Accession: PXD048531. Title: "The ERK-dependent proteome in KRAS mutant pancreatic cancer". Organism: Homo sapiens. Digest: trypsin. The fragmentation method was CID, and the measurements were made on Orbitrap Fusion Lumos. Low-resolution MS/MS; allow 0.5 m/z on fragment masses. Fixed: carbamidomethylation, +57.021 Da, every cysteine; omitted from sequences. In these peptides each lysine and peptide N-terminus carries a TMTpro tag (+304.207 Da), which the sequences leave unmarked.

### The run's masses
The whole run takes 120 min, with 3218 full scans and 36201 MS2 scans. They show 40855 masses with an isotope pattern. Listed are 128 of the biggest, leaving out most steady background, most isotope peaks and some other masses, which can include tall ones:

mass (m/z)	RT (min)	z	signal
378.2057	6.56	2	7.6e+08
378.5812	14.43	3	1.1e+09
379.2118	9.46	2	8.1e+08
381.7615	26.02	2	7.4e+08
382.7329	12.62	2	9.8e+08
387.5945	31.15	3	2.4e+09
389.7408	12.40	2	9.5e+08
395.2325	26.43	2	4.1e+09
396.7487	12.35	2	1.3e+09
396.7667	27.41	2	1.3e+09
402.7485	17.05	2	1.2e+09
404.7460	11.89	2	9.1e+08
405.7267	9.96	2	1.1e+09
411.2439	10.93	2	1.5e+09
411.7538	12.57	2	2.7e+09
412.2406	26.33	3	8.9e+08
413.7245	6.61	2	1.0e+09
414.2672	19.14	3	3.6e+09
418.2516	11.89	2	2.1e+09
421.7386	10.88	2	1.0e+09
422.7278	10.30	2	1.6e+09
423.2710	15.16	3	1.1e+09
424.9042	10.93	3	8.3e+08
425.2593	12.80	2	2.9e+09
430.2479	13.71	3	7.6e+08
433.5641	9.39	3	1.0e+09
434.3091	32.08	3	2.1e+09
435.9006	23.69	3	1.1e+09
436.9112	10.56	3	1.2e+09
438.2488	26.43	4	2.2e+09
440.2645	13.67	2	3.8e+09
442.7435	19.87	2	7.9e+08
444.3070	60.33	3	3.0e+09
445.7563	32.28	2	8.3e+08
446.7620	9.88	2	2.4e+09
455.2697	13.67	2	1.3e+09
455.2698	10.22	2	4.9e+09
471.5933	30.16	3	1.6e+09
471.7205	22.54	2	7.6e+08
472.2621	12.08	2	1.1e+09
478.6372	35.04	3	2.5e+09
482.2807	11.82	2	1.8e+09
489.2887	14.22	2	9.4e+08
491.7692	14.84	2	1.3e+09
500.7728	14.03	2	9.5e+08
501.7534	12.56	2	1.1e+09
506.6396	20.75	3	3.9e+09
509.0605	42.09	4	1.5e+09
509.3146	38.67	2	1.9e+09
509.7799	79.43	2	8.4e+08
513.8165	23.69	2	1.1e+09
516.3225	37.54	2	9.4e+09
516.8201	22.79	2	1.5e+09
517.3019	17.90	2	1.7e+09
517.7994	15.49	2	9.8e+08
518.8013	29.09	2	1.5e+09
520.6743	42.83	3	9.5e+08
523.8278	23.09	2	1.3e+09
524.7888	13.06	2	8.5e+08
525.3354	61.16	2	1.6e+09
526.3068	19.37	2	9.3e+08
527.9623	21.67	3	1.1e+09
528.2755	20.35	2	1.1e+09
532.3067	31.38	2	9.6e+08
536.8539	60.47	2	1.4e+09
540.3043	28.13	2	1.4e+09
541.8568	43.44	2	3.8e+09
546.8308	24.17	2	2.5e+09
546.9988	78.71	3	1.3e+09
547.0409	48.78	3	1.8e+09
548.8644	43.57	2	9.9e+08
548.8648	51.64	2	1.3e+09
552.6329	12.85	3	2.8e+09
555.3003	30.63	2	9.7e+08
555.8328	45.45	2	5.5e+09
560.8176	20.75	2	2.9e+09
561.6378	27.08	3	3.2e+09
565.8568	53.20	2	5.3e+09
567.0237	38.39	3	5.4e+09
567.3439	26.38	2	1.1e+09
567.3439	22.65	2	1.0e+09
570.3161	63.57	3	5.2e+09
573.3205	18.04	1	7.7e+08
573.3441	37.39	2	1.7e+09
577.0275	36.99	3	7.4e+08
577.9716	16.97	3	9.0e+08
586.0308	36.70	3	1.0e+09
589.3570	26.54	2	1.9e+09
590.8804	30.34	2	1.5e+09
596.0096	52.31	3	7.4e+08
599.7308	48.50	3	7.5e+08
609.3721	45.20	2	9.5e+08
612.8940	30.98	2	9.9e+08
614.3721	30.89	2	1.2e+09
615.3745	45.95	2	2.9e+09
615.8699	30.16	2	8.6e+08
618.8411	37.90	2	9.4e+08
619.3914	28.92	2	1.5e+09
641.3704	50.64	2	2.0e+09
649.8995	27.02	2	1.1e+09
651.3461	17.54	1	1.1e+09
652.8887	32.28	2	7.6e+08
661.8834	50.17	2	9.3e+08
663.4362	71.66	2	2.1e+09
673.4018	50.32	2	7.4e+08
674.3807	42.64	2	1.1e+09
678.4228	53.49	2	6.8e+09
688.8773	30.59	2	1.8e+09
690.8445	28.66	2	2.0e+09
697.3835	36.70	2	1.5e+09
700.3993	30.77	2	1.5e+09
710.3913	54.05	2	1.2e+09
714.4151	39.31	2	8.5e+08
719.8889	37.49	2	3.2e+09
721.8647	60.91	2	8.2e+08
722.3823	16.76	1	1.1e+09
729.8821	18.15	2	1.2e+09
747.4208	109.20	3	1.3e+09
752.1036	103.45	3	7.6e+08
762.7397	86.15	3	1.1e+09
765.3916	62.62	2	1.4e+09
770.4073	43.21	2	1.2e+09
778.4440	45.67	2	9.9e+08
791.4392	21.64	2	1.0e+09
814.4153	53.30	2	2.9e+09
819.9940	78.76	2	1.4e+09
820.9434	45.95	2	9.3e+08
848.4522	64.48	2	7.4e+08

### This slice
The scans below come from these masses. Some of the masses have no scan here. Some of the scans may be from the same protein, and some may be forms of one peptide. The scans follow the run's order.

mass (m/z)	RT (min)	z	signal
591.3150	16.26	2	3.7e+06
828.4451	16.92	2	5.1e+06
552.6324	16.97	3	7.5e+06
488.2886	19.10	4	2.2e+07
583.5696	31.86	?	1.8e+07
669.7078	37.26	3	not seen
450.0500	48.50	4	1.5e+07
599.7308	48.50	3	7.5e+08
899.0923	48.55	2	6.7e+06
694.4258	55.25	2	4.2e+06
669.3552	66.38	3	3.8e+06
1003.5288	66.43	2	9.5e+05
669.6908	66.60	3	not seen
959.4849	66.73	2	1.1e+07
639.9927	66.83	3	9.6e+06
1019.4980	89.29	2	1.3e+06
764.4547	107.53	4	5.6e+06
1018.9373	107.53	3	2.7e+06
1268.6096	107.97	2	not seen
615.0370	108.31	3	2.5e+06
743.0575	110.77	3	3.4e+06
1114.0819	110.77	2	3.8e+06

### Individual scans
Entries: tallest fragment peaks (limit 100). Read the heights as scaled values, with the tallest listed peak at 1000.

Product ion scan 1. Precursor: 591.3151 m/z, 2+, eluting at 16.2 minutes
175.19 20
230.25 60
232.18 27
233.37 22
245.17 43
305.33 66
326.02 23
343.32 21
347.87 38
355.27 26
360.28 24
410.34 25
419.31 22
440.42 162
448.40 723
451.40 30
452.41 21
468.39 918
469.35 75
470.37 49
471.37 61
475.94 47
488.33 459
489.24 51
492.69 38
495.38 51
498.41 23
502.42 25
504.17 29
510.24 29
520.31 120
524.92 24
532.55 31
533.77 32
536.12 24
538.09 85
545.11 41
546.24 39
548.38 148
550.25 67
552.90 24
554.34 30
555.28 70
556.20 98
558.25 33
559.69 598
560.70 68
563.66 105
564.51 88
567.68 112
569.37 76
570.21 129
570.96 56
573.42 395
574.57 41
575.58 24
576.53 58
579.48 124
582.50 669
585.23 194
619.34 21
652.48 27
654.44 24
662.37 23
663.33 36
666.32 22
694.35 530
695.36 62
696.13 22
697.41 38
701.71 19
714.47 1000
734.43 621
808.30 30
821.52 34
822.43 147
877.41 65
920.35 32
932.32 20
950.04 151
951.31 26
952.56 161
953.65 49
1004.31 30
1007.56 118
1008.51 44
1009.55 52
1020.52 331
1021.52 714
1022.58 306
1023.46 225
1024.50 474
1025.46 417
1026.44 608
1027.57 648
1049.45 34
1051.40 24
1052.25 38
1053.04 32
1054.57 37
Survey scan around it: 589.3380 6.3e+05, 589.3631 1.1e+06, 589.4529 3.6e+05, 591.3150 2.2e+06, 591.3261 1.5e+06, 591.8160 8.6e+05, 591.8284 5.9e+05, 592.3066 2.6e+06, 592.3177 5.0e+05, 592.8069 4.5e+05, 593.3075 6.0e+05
What it could be:
- YPEQQGR: 0.98
What each peak is: y1 = 175.19 | y2 = 232.18 | y3 = 360.28 | y4 = 488.33 | y6 = 714.47 | b1 = 468.39 | b3 = 694.35 | b4 = 822.43 | b6 = 1007.56 | a1 = 440.42 | a3 = 666.32 | parent-18(2+) = 582.50 | b1 iso1 = 469.35 | y4 iso1 = 489.24 | b3 iso1 = 695.36 | b6 iso1 = 1008.51

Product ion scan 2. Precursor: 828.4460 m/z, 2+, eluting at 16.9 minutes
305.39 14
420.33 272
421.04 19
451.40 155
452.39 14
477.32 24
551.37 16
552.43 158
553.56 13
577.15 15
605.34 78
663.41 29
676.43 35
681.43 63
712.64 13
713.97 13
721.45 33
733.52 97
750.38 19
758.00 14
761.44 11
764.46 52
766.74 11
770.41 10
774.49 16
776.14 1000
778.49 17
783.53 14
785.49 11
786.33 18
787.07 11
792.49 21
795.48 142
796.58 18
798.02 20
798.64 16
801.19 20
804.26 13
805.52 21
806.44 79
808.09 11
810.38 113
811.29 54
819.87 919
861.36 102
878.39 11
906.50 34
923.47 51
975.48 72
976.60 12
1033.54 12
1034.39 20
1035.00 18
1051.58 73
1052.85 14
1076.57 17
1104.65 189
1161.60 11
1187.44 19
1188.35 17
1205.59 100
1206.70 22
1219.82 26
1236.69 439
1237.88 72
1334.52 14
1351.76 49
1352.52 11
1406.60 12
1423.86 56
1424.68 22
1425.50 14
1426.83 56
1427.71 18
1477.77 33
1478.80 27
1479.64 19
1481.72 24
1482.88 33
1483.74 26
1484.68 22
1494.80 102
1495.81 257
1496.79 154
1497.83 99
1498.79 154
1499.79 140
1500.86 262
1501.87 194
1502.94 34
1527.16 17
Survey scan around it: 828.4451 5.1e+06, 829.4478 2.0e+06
What it could be:
- DGQQQNETK: 0.99
What each peak is: y1 = 451.40 | y2 = 552.43 | y3 = 681.43 | y4 = 795.48 | y5 = 923.47 | y6 = 1051.58 | y8 = 1236.69 | b1 = 420.33 | b2 = 477.32 | b3 = 605.34 | b4 = 733.52 | b5 = 861.36 | b6 = 975.48 | b7 = 1104.65 | b8 = 1205.59 | y3-18 = 663.41 | y5-17 = 906.50 | parent-18(2+) = 819.87 | y1 iso1 = 452.39 | y2 iso1 = 553.56 | y4 iso1 = 796.58 | b6 iso1 = 976.60 | b8 iso1 = 1206.70 | y8 iso1 = 1237.88

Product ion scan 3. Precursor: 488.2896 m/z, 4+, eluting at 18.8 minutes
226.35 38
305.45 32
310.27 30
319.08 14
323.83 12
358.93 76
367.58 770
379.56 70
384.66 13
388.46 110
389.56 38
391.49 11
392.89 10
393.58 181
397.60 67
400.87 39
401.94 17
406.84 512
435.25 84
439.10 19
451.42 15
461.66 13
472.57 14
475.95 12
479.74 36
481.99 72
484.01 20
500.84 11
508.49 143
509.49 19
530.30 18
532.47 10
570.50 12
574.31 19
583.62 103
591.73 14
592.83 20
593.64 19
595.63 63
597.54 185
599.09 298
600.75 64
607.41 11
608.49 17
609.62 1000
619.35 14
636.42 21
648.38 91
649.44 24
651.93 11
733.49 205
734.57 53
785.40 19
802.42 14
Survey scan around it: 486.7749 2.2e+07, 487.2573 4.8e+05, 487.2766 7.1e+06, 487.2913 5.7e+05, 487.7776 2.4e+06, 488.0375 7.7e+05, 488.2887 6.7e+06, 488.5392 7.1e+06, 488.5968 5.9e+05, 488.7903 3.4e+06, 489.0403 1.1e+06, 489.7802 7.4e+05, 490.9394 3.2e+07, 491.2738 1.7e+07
What it could be:
- GGGGDHKPQGK: 0.99
What each peak is: y1(2+) = 226.35 | y2 = 508.49 | y3 = 636.42 | y4 = 733.49 | y4(2+) = 367.58 | y5(2+) = 583.62 | y6(3+) = 435.25 | b5 = 648.38 | b6(2+) = 393.58 | b7(2+) = 609.62 | b7(3+) = 406.84 | y2 iso1 = 509.49 | b5 iso1 = 649.44 | y4 iso1 = 734.57

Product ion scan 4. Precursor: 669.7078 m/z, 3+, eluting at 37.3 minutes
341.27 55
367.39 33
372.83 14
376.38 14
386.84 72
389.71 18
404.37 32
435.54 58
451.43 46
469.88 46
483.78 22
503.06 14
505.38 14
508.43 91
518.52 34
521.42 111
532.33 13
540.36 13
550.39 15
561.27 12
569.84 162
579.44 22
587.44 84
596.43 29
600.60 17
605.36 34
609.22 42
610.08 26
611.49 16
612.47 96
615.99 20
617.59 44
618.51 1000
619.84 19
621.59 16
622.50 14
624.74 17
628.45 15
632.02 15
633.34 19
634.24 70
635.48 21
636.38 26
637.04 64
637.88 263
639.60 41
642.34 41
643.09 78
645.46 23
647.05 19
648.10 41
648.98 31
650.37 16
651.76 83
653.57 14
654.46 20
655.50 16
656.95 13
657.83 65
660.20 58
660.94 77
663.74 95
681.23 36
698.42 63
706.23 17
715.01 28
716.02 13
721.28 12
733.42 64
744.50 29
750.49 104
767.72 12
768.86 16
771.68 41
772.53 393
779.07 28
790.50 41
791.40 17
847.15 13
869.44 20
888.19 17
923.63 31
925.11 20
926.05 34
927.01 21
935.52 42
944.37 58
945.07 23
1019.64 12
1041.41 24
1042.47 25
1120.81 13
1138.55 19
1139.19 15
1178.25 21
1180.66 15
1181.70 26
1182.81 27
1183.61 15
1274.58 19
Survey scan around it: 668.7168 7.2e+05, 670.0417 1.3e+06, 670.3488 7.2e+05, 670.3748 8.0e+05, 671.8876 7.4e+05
What it could be:
- GLHCPPPPGGPGAGK: 0.99
What each peak is: y1 = 451.43 | y2 = 508.43 | y3 = 579.44 | y4 = 636.38 | y6 = 790.50 | y9(2+) = 521.42 | y10(2+) = 569.84 | y12(2+) = 698.42 | b3 = 612.47 | b4 = 772.53 | b5 = 869.44 | b10(2+) = 637.88 | b12(2+) = 715.01 | b13(2+) = 750.49 | b14(2+) = 779.07 | a4 = 744.50 | y11(2+) or y4-18 = 618.51 | parent-18(3+) = 663.74 | y6 iso1 = 791.40

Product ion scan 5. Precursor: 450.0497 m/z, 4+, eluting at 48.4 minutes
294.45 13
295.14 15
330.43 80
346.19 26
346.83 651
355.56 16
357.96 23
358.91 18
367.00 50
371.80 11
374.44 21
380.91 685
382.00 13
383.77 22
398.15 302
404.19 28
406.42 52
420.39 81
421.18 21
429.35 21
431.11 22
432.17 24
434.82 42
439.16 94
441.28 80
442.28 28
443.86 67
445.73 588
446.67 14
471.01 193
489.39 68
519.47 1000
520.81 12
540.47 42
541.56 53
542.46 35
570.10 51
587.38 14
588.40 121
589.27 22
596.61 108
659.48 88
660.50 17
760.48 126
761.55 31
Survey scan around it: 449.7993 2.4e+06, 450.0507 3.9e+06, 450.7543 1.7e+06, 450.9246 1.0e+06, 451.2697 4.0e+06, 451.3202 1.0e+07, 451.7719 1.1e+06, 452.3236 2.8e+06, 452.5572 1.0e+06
What it could be:
- ALVATPGKK: 0.99
What each peak is: y3(2+) = 471.01 | y4(2+) = 519.47 | y4(3+) = 346.83 | y5(2+) = 570.10 | b2 = 489.39 | b3 = 588.40 | b4 = 659.48 | b4(2+) = 330.43 | b5 = 760.48 | b5(2+) = 380.91 | b6(2+) = 429.35 | y6-18(2+) = 596.61 | b6-18(2+) = 420.39 | parent-18(4+) = 445.73 | b3 iso1 = 589.27 | b4 iso1 = 660.50 | b5 iso1 = 761.55

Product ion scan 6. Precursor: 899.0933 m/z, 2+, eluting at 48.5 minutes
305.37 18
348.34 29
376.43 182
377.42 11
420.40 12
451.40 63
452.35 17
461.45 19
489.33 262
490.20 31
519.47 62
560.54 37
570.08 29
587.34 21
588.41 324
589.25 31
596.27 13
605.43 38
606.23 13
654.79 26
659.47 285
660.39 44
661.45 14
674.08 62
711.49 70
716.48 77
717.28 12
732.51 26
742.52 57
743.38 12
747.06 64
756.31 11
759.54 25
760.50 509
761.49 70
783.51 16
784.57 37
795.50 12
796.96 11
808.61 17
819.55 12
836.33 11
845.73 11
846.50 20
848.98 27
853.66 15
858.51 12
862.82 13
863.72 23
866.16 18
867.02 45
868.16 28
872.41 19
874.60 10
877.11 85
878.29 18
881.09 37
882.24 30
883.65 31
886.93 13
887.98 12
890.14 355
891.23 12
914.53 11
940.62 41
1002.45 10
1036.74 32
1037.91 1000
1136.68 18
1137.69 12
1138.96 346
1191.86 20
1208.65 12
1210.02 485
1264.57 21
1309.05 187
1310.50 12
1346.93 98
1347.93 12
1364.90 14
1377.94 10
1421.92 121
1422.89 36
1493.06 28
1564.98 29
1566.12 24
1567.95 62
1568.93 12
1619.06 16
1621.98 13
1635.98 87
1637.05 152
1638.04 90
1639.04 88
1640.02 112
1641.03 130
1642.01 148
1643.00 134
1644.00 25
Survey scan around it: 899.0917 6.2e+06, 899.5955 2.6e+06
The same neutral mass as scan 5, in a different charge state and at about the same time. Shared peaks include that scan's b2, b3, b4, b5, y4(2+) and y5(2+).
What it could be:
- ALVATPGKK: 0.99
What each peak is: y1 = 451.40 | y2 = 883.65 | y3 = 940.62 | y4 = 1037.91 | y4(2+) = 519.47 | y5 = 1138.96 | y5(2+) = 570.08 | y6 = 1210.02 | y6(2+) = 605.43 | y7 = 1309.05 | y8 = 1421.92 | y8(2+) = 711.49 | b1 = 376.43 | b2 = 489.33 | b3 = 588.41 | b4 = 659.47 | b5 = 760.50 | b8 = 1346.93 | b5-18 = 742.52 | a1 = 348.34 | a3 = 560.54 | a5 = 732.51 | parent-18(2+) = 890.14 | b1 iso1 = 377.42 | y1 iso1 = 452.35 | b2 iso1 = 490.20 | b3 iso1 = 589.25 | b4 iso1 = 660.39 | b5-18 iso1 = 743.38 | b5 iso1 = 761.49 | b8 iso1 = 1347.93 | y8 iso1 = 1422.89

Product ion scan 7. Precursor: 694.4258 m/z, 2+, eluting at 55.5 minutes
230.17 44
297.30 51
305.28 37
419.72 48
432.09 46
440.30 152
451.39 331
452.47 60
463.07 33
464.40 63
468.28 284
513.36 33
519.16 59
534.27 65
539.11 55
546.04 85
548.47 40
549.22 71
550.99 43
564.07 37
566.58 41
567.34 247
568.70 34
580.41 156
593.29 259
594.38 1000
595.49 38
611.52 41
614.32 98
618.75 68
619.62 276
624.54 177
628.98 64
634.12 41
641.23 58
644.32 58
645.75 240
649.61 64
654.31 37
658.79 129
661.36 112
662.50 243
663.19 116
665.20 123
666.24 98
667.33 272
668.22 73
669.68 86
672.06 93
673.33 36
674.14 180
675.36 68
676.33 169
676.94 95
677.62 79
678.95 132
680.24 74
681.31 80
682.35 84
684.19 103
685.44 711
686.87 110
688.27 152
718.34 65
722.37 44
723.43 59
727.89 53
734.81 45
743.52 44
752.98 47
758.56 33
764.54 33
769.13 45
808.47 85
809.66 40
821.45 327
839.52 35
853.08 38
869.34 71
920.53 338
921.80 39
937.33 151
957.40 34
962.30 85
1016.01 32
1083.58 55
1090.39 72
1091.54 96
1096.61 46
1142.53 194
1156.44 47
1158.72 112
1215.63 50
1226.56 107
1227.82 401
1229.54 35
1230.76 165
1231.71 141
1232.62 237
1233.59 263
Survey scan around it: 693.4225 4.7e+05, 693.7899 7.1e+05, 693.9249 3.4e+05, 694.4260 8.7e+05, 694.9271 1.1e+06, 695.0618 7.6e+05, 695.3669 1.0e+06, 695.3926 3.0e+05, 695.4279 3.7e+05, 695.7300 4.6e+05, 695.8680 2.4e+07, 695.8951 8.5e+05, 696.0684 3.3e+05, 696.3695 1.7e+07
What it could be:
- YVGAIEK: 0.95
What each peak is: y1 = 451.39 | y2 = 580.41 | y4 = 764.54 | y5 = 821.45 | y6 = 920.53 | b1 = 468.28 | b2 = 567.34 | b3 = 624.54 | b5 = 808.47 | y3-17 = 676.33 | b2-18 = 549.22 | a1 = 440.30 | parent-18(2+) = 685.44 | y1 iso1 = 452.47 | b5 iso1 = 809.66

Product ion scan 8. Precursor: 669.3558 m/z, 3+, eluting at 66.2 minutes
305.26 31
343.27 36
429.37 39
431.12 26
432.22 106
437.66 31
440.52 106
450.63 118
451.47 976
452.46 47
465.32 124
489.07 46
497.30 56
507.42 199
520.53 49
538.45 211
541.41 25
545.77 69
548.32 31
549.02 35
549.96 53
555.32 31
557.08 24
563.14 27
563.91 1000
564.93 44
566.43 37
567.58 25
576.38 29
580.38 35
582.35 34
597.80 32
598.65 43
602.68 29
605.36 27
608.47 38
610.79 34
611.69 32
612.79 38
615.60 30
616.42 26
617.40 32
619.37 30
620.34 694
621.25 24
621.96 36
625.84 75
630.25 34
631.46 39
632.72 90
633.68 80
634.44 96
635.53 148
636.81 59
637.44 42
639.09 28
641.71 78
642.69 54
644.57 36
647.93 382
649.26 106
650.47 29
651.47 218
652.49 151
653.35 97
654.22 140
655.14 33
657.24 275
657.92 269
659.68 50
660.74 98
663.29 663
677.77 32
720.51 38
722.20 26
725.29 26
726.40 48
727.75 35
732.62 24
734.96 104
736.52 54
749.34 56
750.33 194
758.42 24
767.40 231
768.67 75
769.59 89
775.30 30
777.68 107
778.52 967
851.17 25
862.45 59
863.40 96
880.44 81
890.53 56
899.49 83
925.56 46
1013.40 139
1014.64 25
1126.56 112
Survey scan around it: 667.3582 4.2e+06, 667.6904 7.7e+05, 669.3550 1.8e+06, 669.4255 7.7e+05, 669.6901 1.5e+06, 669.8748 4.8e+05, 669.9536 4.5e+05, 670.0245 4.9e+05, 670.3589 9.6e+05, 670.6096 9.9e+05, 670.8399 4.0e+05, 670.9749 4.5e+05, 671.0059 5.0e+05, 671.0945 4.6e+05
What it could be:
- CPSSYNILDNSK: 0.99
What each peak is: y1 = 451.47 | y2 = 538.45 | y4 = 767.40 | y5 = 880.44 | b1 = 465.32 | b3 = 649.26 | b4 = 736.52 | b5 = 899.49 | b6 = 1013.40 | b6(2+) = 507.42 | b7 = 1126.56 | b7(2+) = 563.91 | b8(2+) = 620.34 | b10(2+) = 734.96 | b11(2+) = 778.52 | y3-18 = 634.44 | b11-18(2+) = 769.59 | parent-18(3+) = 663.29 | y1 iso1 = 452.46

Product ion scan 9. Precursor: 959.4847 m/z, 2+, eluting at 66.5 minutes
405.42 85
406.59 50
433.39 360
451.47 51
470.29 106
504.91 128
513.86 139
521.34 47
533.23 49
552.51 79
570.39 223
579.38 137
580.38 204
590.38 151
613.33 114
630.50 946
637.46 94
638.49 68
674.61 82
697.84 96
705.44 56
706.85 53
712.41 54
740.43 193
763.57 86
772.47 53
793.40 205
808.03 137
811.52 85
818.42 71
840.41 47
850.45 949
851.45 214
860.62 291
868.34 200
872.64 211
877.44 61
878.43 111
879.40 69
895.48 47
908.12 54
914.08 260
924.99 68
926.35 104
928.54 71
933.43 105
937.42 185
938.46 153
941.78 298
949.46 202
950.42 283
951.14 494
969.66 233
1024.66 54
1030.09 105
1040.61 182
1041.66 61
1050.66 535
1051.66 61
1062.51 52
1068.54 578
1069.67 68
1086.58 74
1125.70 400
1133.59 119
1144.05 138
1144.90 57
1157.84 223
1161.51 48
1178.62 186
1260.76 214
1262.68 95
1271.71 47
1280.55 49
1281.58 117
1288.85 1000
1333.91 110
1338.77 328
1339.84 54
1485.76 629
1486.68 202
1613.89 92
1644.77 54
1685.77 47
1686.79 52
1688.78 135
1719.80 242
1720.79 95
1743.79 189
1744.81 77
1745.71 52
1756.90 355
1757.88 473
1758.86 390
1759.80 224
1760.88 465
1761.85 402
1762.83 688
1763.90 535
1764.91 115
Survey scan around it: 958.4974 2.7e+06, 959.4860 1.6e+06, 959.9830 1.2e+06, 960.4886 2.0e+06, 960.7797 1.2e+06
What it could be:
- QFCQTVGYPCVVR: 0.99
What each peak is: y4 = 533.23 | y5 = 630.50 | y6 = 793.40 | y7 = 850.45 | y8 = 949.46 | y9 = 1050.66 | y10 = 1178.62 | y11 = 1338.77 | y12 = 1485.76 | b1 = 433.39 | b2 = 580.38 | b3 = 740.43 | b4 = 868.34 | b5 = 969.66 | b6 = 1068.54 | b7 = 1125.70 | b8 = 1288.85 | b11 = 1644.77 | b12 = 1743.79 | y5-17 = 613.33 | b8-17 = 1271.71 | a1 = 405.42 | a2 = 552.51 | a3 = 712.41 | a4 = 840.41 | a8 = 1260.76 | parent-18(2+) = 950.42 | b6 iso1 = 1069.67 | y11 iso1 = 1339.84 | y12 iso1 = 1486.68 | b12 iso1 = 1744.81

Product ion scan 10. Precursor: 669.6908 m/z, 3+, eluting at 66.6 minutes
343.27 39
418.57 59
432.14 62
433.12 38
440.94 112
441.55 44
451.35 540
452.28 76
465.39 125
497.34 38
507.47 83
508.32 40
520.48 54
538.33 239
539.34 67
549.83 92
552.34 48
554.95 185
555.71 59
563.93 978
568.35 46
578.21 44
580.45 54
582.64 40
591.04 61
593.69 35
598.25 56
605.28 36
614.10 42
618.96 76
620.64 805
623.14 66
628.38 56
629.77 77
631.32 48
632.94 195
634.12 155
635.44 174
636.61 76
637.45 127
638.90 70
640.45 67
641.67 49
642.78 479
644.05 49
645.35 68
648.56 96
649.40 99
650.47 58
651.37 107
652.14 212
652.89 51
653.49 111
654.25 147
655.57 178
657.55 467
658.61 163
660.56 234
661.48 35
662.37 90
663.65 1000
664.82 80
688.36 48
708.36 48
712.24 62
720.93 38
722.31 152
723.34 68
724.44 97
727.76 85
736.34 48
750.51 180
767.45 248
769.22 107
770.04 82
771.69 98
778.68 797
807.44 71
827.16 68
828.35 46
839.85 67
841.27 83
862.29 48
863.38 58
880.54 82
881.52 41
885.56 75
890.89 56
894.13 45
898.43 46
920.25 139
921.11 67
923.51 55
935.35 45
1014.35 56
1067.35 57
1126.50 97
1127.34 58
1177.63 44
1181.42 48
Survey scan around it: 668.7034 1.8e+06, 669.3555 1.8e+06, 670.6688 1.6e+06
What it could be:
- CPSSYNILDNSK at M+1: 0.90
- CPSSYN(deam)ILDNSK: 0.10
What each peak is under the best match: y1 = 451.35 | y2 = 538.33 | y4 = 767.45 | y5 = 880.54 | y5(2+) = 440.94 | y6(2+) = 497.34 | y11(2+) = 771.69 | b1 = 465.39 | b3 = 649.40 | b4 = 736.34 | b6(2+) = 507.47 | b7 = 1126.50 | b7(2+) = 563.93 | b8(2+) = 620.64 | b11(2+) = 778.68 | y3-17 = 635.44 | y4-17 = 750.51 | b3-18 = 631.32 | parent-18(3+) = 663.65 | y1 iso1 = 452.28 | y2 iso1 = 539.34 | y3-17 iso1 = 636.61 | b7 iso1 = 1127.34

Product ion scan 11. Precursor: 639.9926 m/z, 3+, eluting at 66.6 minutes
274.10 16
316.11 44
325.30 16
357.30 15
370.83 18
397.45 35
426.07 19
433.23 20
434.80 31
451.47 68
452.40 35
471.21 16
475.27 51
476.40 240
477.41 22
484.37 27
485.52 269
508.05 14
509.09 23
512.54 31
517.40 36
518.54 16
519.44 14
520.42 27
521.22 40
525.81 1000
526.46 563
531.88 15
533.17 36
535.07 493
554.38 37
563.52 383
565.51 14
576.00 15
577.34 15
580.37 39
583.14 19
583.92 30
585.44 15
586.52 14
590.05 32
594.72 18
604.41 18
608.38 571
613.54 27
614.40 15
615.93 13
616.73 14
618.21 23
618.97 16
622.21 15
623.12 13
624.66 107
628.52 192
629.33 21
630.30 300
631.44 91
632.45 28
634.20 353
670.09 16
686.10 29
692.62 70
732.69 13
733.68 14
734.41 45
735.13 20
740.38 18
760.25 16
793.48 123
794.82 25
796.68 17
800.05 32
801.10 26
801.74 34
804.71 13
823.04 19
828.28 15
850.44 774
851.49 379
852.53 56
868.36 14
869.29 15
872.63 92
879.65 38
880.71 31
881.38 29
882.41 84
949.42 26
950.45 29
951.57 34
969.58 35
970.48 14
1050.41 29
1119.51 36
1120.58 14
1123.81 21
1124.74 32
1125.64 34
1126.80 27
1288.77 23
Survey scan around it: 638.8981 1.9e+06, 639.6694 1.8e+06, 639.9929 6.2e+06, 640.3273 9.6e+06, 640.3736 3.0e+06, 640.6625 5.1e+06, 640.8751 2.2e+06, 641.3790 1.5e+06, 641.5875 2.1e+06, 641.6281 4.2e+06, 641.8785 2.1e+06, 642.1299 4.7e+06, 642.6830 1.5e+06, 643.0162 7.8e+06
Same neutral mass as scan 9, in a different charge state and at about the same time. Recurring here: scan 9's b5, b7, b8, y4, y5, y6, y7 and y8.
What it could be:
- QFCQTVGYPCVVR: 0.99
What each peak is: y4 = 533.17 | y5 = 630.30 | y6 = 793.48 | y6(2+) = 397.45 | y7 = 850.44 | y8 = 949.42 | y8(2+) = 475.27 | y9(2+) = 525.81 | y10(2+) = 590.05 | b1 = 433.23 | b2 = 580.37 | b5 = 969.58 | b5(2+) = 485.52 | b6(2+) = 535.07 | b7 = 1125.64 | b7(2+) = 563.52 | b8 = 1288.77 | b12(2+) = 872.63 | b5-18 = 951.57 | parent-18(3+) = 634.20 | y5 iso1 = 631.44 | y7 iso1 = 851.49 | b5 iso1 = 970.48 | b7 iso1 = 1126.80

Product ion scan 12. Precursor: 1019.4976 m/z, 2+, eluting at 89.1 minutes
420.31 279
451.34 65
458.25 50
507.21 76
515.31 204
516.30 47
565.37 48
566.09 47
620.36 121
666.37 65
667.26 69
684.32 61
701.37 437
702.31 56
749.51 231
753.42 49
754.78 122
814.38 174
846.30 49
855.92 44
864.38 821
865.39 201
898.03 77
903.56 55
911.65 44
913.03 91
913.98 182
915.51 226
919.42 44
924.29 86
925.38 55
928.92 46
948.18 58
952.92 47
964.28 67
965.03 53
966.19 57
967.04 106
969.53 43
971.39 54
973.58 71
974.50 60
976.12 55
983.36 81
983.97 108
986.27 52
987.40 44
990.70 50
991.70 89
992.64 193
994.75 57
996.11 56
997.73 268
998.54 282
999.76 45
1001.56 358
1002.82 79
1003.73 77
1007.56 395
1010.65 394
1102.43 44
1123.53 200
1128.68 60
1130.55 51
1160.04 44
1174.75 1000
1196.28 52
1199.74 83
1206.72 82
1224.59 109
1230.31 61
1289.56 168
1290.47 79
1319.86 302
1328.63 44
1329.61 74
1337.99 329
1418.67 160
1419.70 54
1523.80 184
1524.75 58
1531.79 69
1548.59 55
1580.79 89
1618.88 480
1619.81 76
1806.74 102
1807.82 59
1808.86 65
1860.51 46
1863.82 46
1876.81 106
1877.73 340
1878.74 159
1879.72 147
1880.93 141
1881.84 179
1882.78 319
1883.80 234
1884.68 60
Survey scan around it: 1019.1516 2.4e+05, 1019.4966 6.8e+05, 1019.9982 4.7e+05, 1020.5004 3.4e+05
What it could be:
- DSLEDCVTIWGPEGR: 0.99
What each peak is: y4 = 458.25 | y5 = 515.31 | y6 = 701.37 | y7 = 814.38 | y8 = 915.51 | y10 = 1174.75 | y11 = 1289.56 | y12 = 1418.67 | y13 = 1531.79 | y14 = 1618.88 | b1 = 420.31 | b2 = 507.21 | b3 = 620.36 | b4 = 749.51 | b5 = 864.38 | b7 = 1123.53 | b8 = 1224.59 | b9 = 1337.99 | b10 = 1523.80 | b11 = 1580.79 | b13 = 1806.74 | b14 = 1863.82 | y6-17 = 684.32 | b8-18 = 1206.72 | parent-18(2+) = 1010.65 | y5 iso1 = 516.30 | y6 iso1 = 702.31 | b5 iso1 = 865.39 | y11 iso1 = 1290.47 | y12 iso1 = 1419.70 | b10 iso1 = 1524.75 | y14 iso1 = 1619.81 | b13 iso1 = 1807.82

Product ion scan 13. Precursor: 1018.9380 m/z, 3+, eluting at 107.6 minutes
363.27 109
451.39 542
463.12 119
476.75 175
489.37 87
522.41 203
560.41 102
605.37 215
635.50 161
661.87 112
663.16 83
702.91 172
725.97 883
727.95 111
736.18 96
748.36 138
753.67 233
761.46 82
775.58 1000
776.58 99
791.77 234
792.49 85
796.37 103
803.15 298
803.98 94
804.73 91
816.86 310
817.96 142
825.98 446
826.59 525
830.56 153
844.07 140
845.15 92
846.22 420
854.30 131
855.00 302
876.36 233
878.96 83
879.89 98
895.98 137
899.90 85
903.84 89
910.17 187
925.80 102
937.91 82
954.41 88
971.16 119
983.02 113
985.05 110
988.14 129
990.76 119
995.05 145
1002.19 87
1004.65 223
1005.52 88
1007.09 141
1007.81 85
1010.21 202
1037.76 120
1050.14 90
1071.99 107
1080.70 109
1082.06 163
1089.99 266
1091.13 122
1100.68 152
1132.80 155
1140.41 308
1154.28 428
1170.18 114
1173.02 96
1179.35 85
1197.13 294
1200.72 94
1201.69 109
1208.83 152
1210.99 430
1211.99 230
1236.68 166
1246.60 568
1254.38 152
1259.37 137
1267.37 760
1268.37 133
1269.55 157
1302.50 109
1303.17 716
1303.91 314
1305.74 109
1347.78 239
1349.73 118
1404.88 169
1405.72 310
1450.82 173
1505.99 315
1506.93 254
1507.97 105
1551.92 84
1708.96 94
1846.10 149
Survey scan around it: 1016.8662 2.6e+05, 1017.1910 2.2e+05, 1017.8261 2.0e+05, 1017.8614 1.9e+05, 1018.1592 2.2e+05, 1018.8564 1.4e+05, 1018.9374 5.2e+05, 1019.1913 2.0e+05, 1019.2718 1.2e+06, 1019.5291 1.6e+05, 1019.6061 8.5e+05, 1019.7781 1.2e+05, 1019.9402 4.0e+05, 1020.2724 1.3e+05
What it could be:
- AIVHAVGQELQVTGPFNLQLIAK: 0.99
What each peak is: y1 = 451.39 | y2 = 522.41 | y3 = 635.50 | y4 = 748.36 | y9 = 1347.78 | y10 = 1404.88 | y11 = 1505.99 | y11(2+) = 753.67 | y12(2+) = 803.15 | y14 = 1846.10 | y15(2+) = 988.14 | b2 = 489.37 | b4(2+) = 363.27 | b5 = 796.37 | b9(2+) = 605.37 | b10(2+) = 661.87 | b11 = 1450.82 | b11(2+) = 725.97 | b12(2+) = 775.58 | b13(2+) = 825.98 | b18(2+) = 1089.99 | b19(2+) = 1154.28 | b20(2+) = 1210.99 | b21(2+) = 1267.37 | b22(2+) = 1303.17 | b10-17 = 1305.74 | a3 = 560.41 | b8 or y17(2+) = 1080.70 | y11 iso1 = 1506.93

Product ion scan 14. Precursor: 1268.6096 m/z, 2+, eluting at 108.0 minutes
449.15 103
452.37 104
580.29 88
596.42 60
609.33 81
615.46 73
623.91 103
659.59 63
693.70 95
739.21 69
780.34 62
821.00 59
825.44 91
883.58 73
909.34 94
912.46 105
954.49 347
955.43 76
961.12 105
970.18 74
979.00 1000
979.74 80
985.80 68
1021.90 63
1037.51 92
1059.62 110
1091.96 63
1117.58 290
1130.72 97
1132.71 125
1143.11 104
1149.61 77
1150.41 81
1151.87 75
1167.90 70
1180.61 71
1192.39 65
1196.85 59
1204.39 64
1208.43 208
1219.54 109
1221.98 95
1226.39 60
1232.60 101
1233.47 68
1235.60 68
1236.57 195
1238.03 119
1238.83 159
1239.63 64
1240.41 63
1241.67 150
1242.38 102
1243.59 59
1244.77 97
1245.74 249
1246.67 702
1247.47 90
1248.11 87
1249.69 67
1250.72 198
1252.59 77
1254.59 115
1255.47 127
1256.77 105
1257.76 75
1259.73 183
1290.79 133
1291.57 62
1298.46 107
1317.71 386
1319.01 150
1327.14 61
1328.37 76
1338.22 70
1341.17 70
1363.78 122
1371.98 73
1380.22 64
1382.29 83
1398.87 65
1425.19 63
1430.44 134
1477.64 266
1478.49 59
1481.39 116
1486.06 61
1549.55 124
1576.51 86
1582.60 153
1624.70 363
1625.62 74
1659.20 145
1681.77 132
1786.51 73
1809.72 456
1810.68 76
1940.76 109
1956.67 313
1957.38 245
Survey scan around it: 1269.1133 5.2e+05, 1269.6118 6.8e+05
What it could be:
- FGSTQEYEACFGQFILTPH: 0.99
What each peak is: y5 = 580.29 | y8 = 912.46 | y9 = 1059.62 | y10 = 1219.54 | y11 = 1290.79 | y13 = 1582.60 | y16 = 1940.76 | b1 = 452.37 | b3 = 596.42 | b5 = 825.44 | b6 = 954.49 | b7 = 1117.58 | b8 = 1246.67 | b9 = 1317.71 | b10 = 1477.64 | b11 = 1624.70 | b12 = 1681.77 | b13 = 1809.72 | b14 = 1956.67 | parent-18(2+) = 1259.73 | b6 iso1 = 955.43 | b10 iso1 = 1478.49 | b11 iso1 = 1625.62 | b13 iso1 = 1810.68

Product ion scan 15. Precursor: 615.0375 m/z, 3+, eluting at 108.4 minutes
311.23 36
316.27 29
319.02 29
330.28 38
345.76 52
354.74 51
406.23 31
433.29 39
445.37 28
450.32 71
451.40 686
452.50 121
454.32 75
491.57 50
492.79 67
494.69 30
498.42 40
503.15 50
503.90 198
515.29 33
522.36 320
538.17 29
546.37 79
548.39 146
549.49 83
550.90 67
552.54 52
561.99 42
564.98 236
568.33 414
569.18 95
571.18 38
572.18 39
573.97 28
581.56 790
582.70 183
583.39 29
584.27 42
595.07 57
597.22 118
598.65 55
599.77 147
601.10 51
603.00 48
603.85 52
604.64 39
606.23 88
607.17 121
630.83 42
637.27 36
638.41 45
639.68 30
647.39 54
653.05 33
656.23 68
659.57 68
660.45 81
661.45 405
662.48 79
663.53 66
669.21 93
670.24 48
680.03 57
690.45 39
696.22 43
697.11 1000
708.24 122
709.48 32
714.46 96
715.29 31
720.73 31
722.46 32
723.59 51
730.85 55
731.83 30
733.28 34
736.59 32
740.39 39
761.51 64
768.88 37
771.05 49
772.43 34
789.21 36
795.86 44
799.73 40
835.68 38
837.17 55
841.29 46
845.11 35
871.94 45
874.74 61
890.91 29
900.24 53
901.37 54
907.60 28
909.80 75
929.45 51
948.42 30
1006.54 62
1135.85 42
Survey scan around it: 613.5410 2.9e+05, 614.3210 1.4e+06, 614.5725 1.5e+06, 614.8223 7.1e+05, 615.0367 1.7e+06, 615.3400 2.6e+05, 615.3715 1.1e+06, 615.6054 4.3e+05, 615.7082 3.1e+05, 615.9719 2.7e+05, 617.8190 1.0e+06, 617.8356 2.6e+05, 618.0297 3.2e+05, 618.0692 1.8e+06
What it could be:
- QLFTLVEWAK: 0.98
What each peak is: y1 = 451.40 | y2 = 522.36 | y3 = 708.24 | b2 = 546.37 | b5 = 907.60 | b6 = 1006.54 | b6(2+) = 503.90 | b7(2+) = 568.33 | b8(2+) = 661.45 | b9(2+) = 697.11 | y1 iso1 = 452.50

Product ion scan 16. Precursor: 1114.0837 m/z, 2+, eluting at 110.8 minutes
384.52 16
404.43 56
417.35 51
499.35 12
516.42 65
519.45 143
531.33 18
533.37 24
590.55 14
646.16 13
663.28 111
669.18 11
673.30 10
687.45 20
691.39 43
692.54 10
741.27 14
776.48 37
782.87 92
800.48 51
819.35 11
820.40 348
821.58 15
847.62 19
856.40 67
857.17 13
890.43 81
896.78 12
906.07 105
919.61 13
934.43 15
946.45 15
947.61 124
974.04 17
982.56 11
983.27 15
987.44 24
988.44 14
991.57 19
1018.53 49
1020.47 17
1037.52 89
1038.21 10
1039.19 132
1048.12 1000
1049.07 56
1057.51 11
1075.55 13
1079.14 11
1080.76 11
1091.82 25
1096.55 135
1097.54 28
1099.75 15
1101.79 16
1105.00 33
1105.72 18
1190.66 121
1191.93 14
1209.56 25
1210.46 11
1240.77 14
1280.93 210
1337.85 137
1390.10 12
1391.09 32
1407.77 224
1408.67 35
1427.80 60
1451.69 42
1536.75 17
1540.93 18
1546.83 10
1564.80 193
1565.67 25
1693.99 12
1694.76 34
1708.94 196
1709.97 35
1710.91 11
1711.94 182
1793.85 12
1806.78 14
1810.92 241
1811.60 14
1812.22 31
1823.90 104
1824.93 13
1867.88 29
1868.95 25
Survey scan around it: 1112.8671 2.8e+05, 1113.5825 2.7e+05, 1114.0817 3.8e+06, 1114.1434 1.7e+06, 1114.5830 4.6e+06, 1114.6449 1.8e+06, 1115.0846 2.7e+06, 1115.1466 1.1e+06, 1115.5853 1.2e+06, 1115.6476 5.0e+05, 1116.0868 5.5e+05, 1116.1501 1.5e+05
What it could be:
- VEGTEPTTAFNLFVGNLN: 0.99
What each peak is: y4 = 417.35 | y5 = 516.42 | y6 = 663.28 | y7 = 776.48 | y8 = 890.43 | y9 = 1037.52 | y11 = 1209.56 | y13 = 1407.77 | y17 = 1823.90 | b1 = 404.43 | b2 = 533.37 | b4 = 691.39 | b5 = 820.40 | b7 = 1018.53 | b9 = 1190.66 | b10 = 1337.85 | b11 = 1451.69 | b12 = 1564.80 | b13 = 1711.94 | b14 = 1810.92 | b15 = 1867.88 | parent-18(2+) = 1105.00 | b4 iso1 = 692.54 | b5 iso1 = 821.58 | y11 iso1 = 1210.46 | y13 iso1 = 1408.67 | b12 iso1 = 1565.67 | y17 iso1 = 1824.93 | b15 iso1 = 1868.95

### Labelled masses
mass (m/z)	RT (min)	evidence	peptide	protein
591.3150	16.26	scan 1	YPEQQGR	RXRB
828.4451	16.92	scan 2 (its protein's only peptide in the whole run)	DGQQQNETK	MAP7D3 (rests on one peptide)
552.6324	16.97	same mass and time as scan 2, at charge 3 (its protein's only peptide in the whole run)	DGQQQNETK	MAP7D3 (rests on one peptide)
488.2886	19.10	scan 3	GGGGDHKPQGK	NCL
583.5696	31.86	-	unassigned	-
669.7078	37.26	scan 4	GLHCPPPPGGPGAGK	RXRB
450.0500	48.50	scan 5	ALVATPGKK	NCL
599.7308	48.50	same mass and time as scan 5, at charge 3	ALVATPGKK	NCL
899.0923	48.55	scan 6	ALVATPGKK	NCL
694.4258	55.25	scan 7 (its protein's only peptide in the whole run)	YVGAIEK	ITGB1BP1 (rests on one peptide)
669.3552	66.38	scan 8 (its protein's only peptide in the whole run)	CPSSYNILDNSK	NT5C3B (rests on one peptide)
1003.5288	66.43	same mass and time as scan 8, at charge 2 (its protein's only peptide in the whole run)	CPSSYNILDNSK	NT5C3B (rests on one peptide)
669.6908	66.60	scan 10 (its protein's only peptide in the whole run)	CPSSYNILDNSK at M+1	NT5C3B (rests on one peptide)
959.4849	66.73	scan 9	QFCQTVGYPCVVR	CAD
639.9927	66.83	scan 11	QFCQTVGYPCVVR	CAD
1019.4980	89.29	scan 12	DSLEDCVTIWGPEGR	MRC2
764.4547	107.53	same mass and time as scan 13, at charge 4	AIVHAVGQELQVTGPFNLQLIAK	CAD
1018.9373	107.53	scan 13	AIVHAVGQELQVTGPFNLQLIAK	CAD
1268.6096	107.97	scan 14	FGSTQEYEACFGQFILTPH	CAD
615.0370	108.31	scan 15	QLFTLVEWAK	RXRB (or a close relative)
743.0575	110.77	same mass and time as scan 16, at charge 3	VEGTEPTTAFNLFVGNLN	NCL
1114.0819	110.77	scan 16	VEGTEPTTAFNLFVGNLN	NCL

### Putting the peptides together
- Scans 1, 4 and 15: 3 peptides of Retinoic acid receptor RXR-beta (RXRB, P28702). These scans cover residues 188-202, 346-355 and 479-485 of its 533 residues. 1 of the peptides could also come from a close relative.
- Scans 3, 5, 6 and 16: 3 peptides of Nucleolin (NCL, P19338). These scans cover residues 117-125, 298-315 and 695-705 of its 710 residues.
- Scans 9, 11, 13 and 14: 3 peptides of Multifunctional protein CAD (CAD, P27708). These scans cover residues 1076-1088, 1184-1206 and 2152-2170 of its 2225 residues.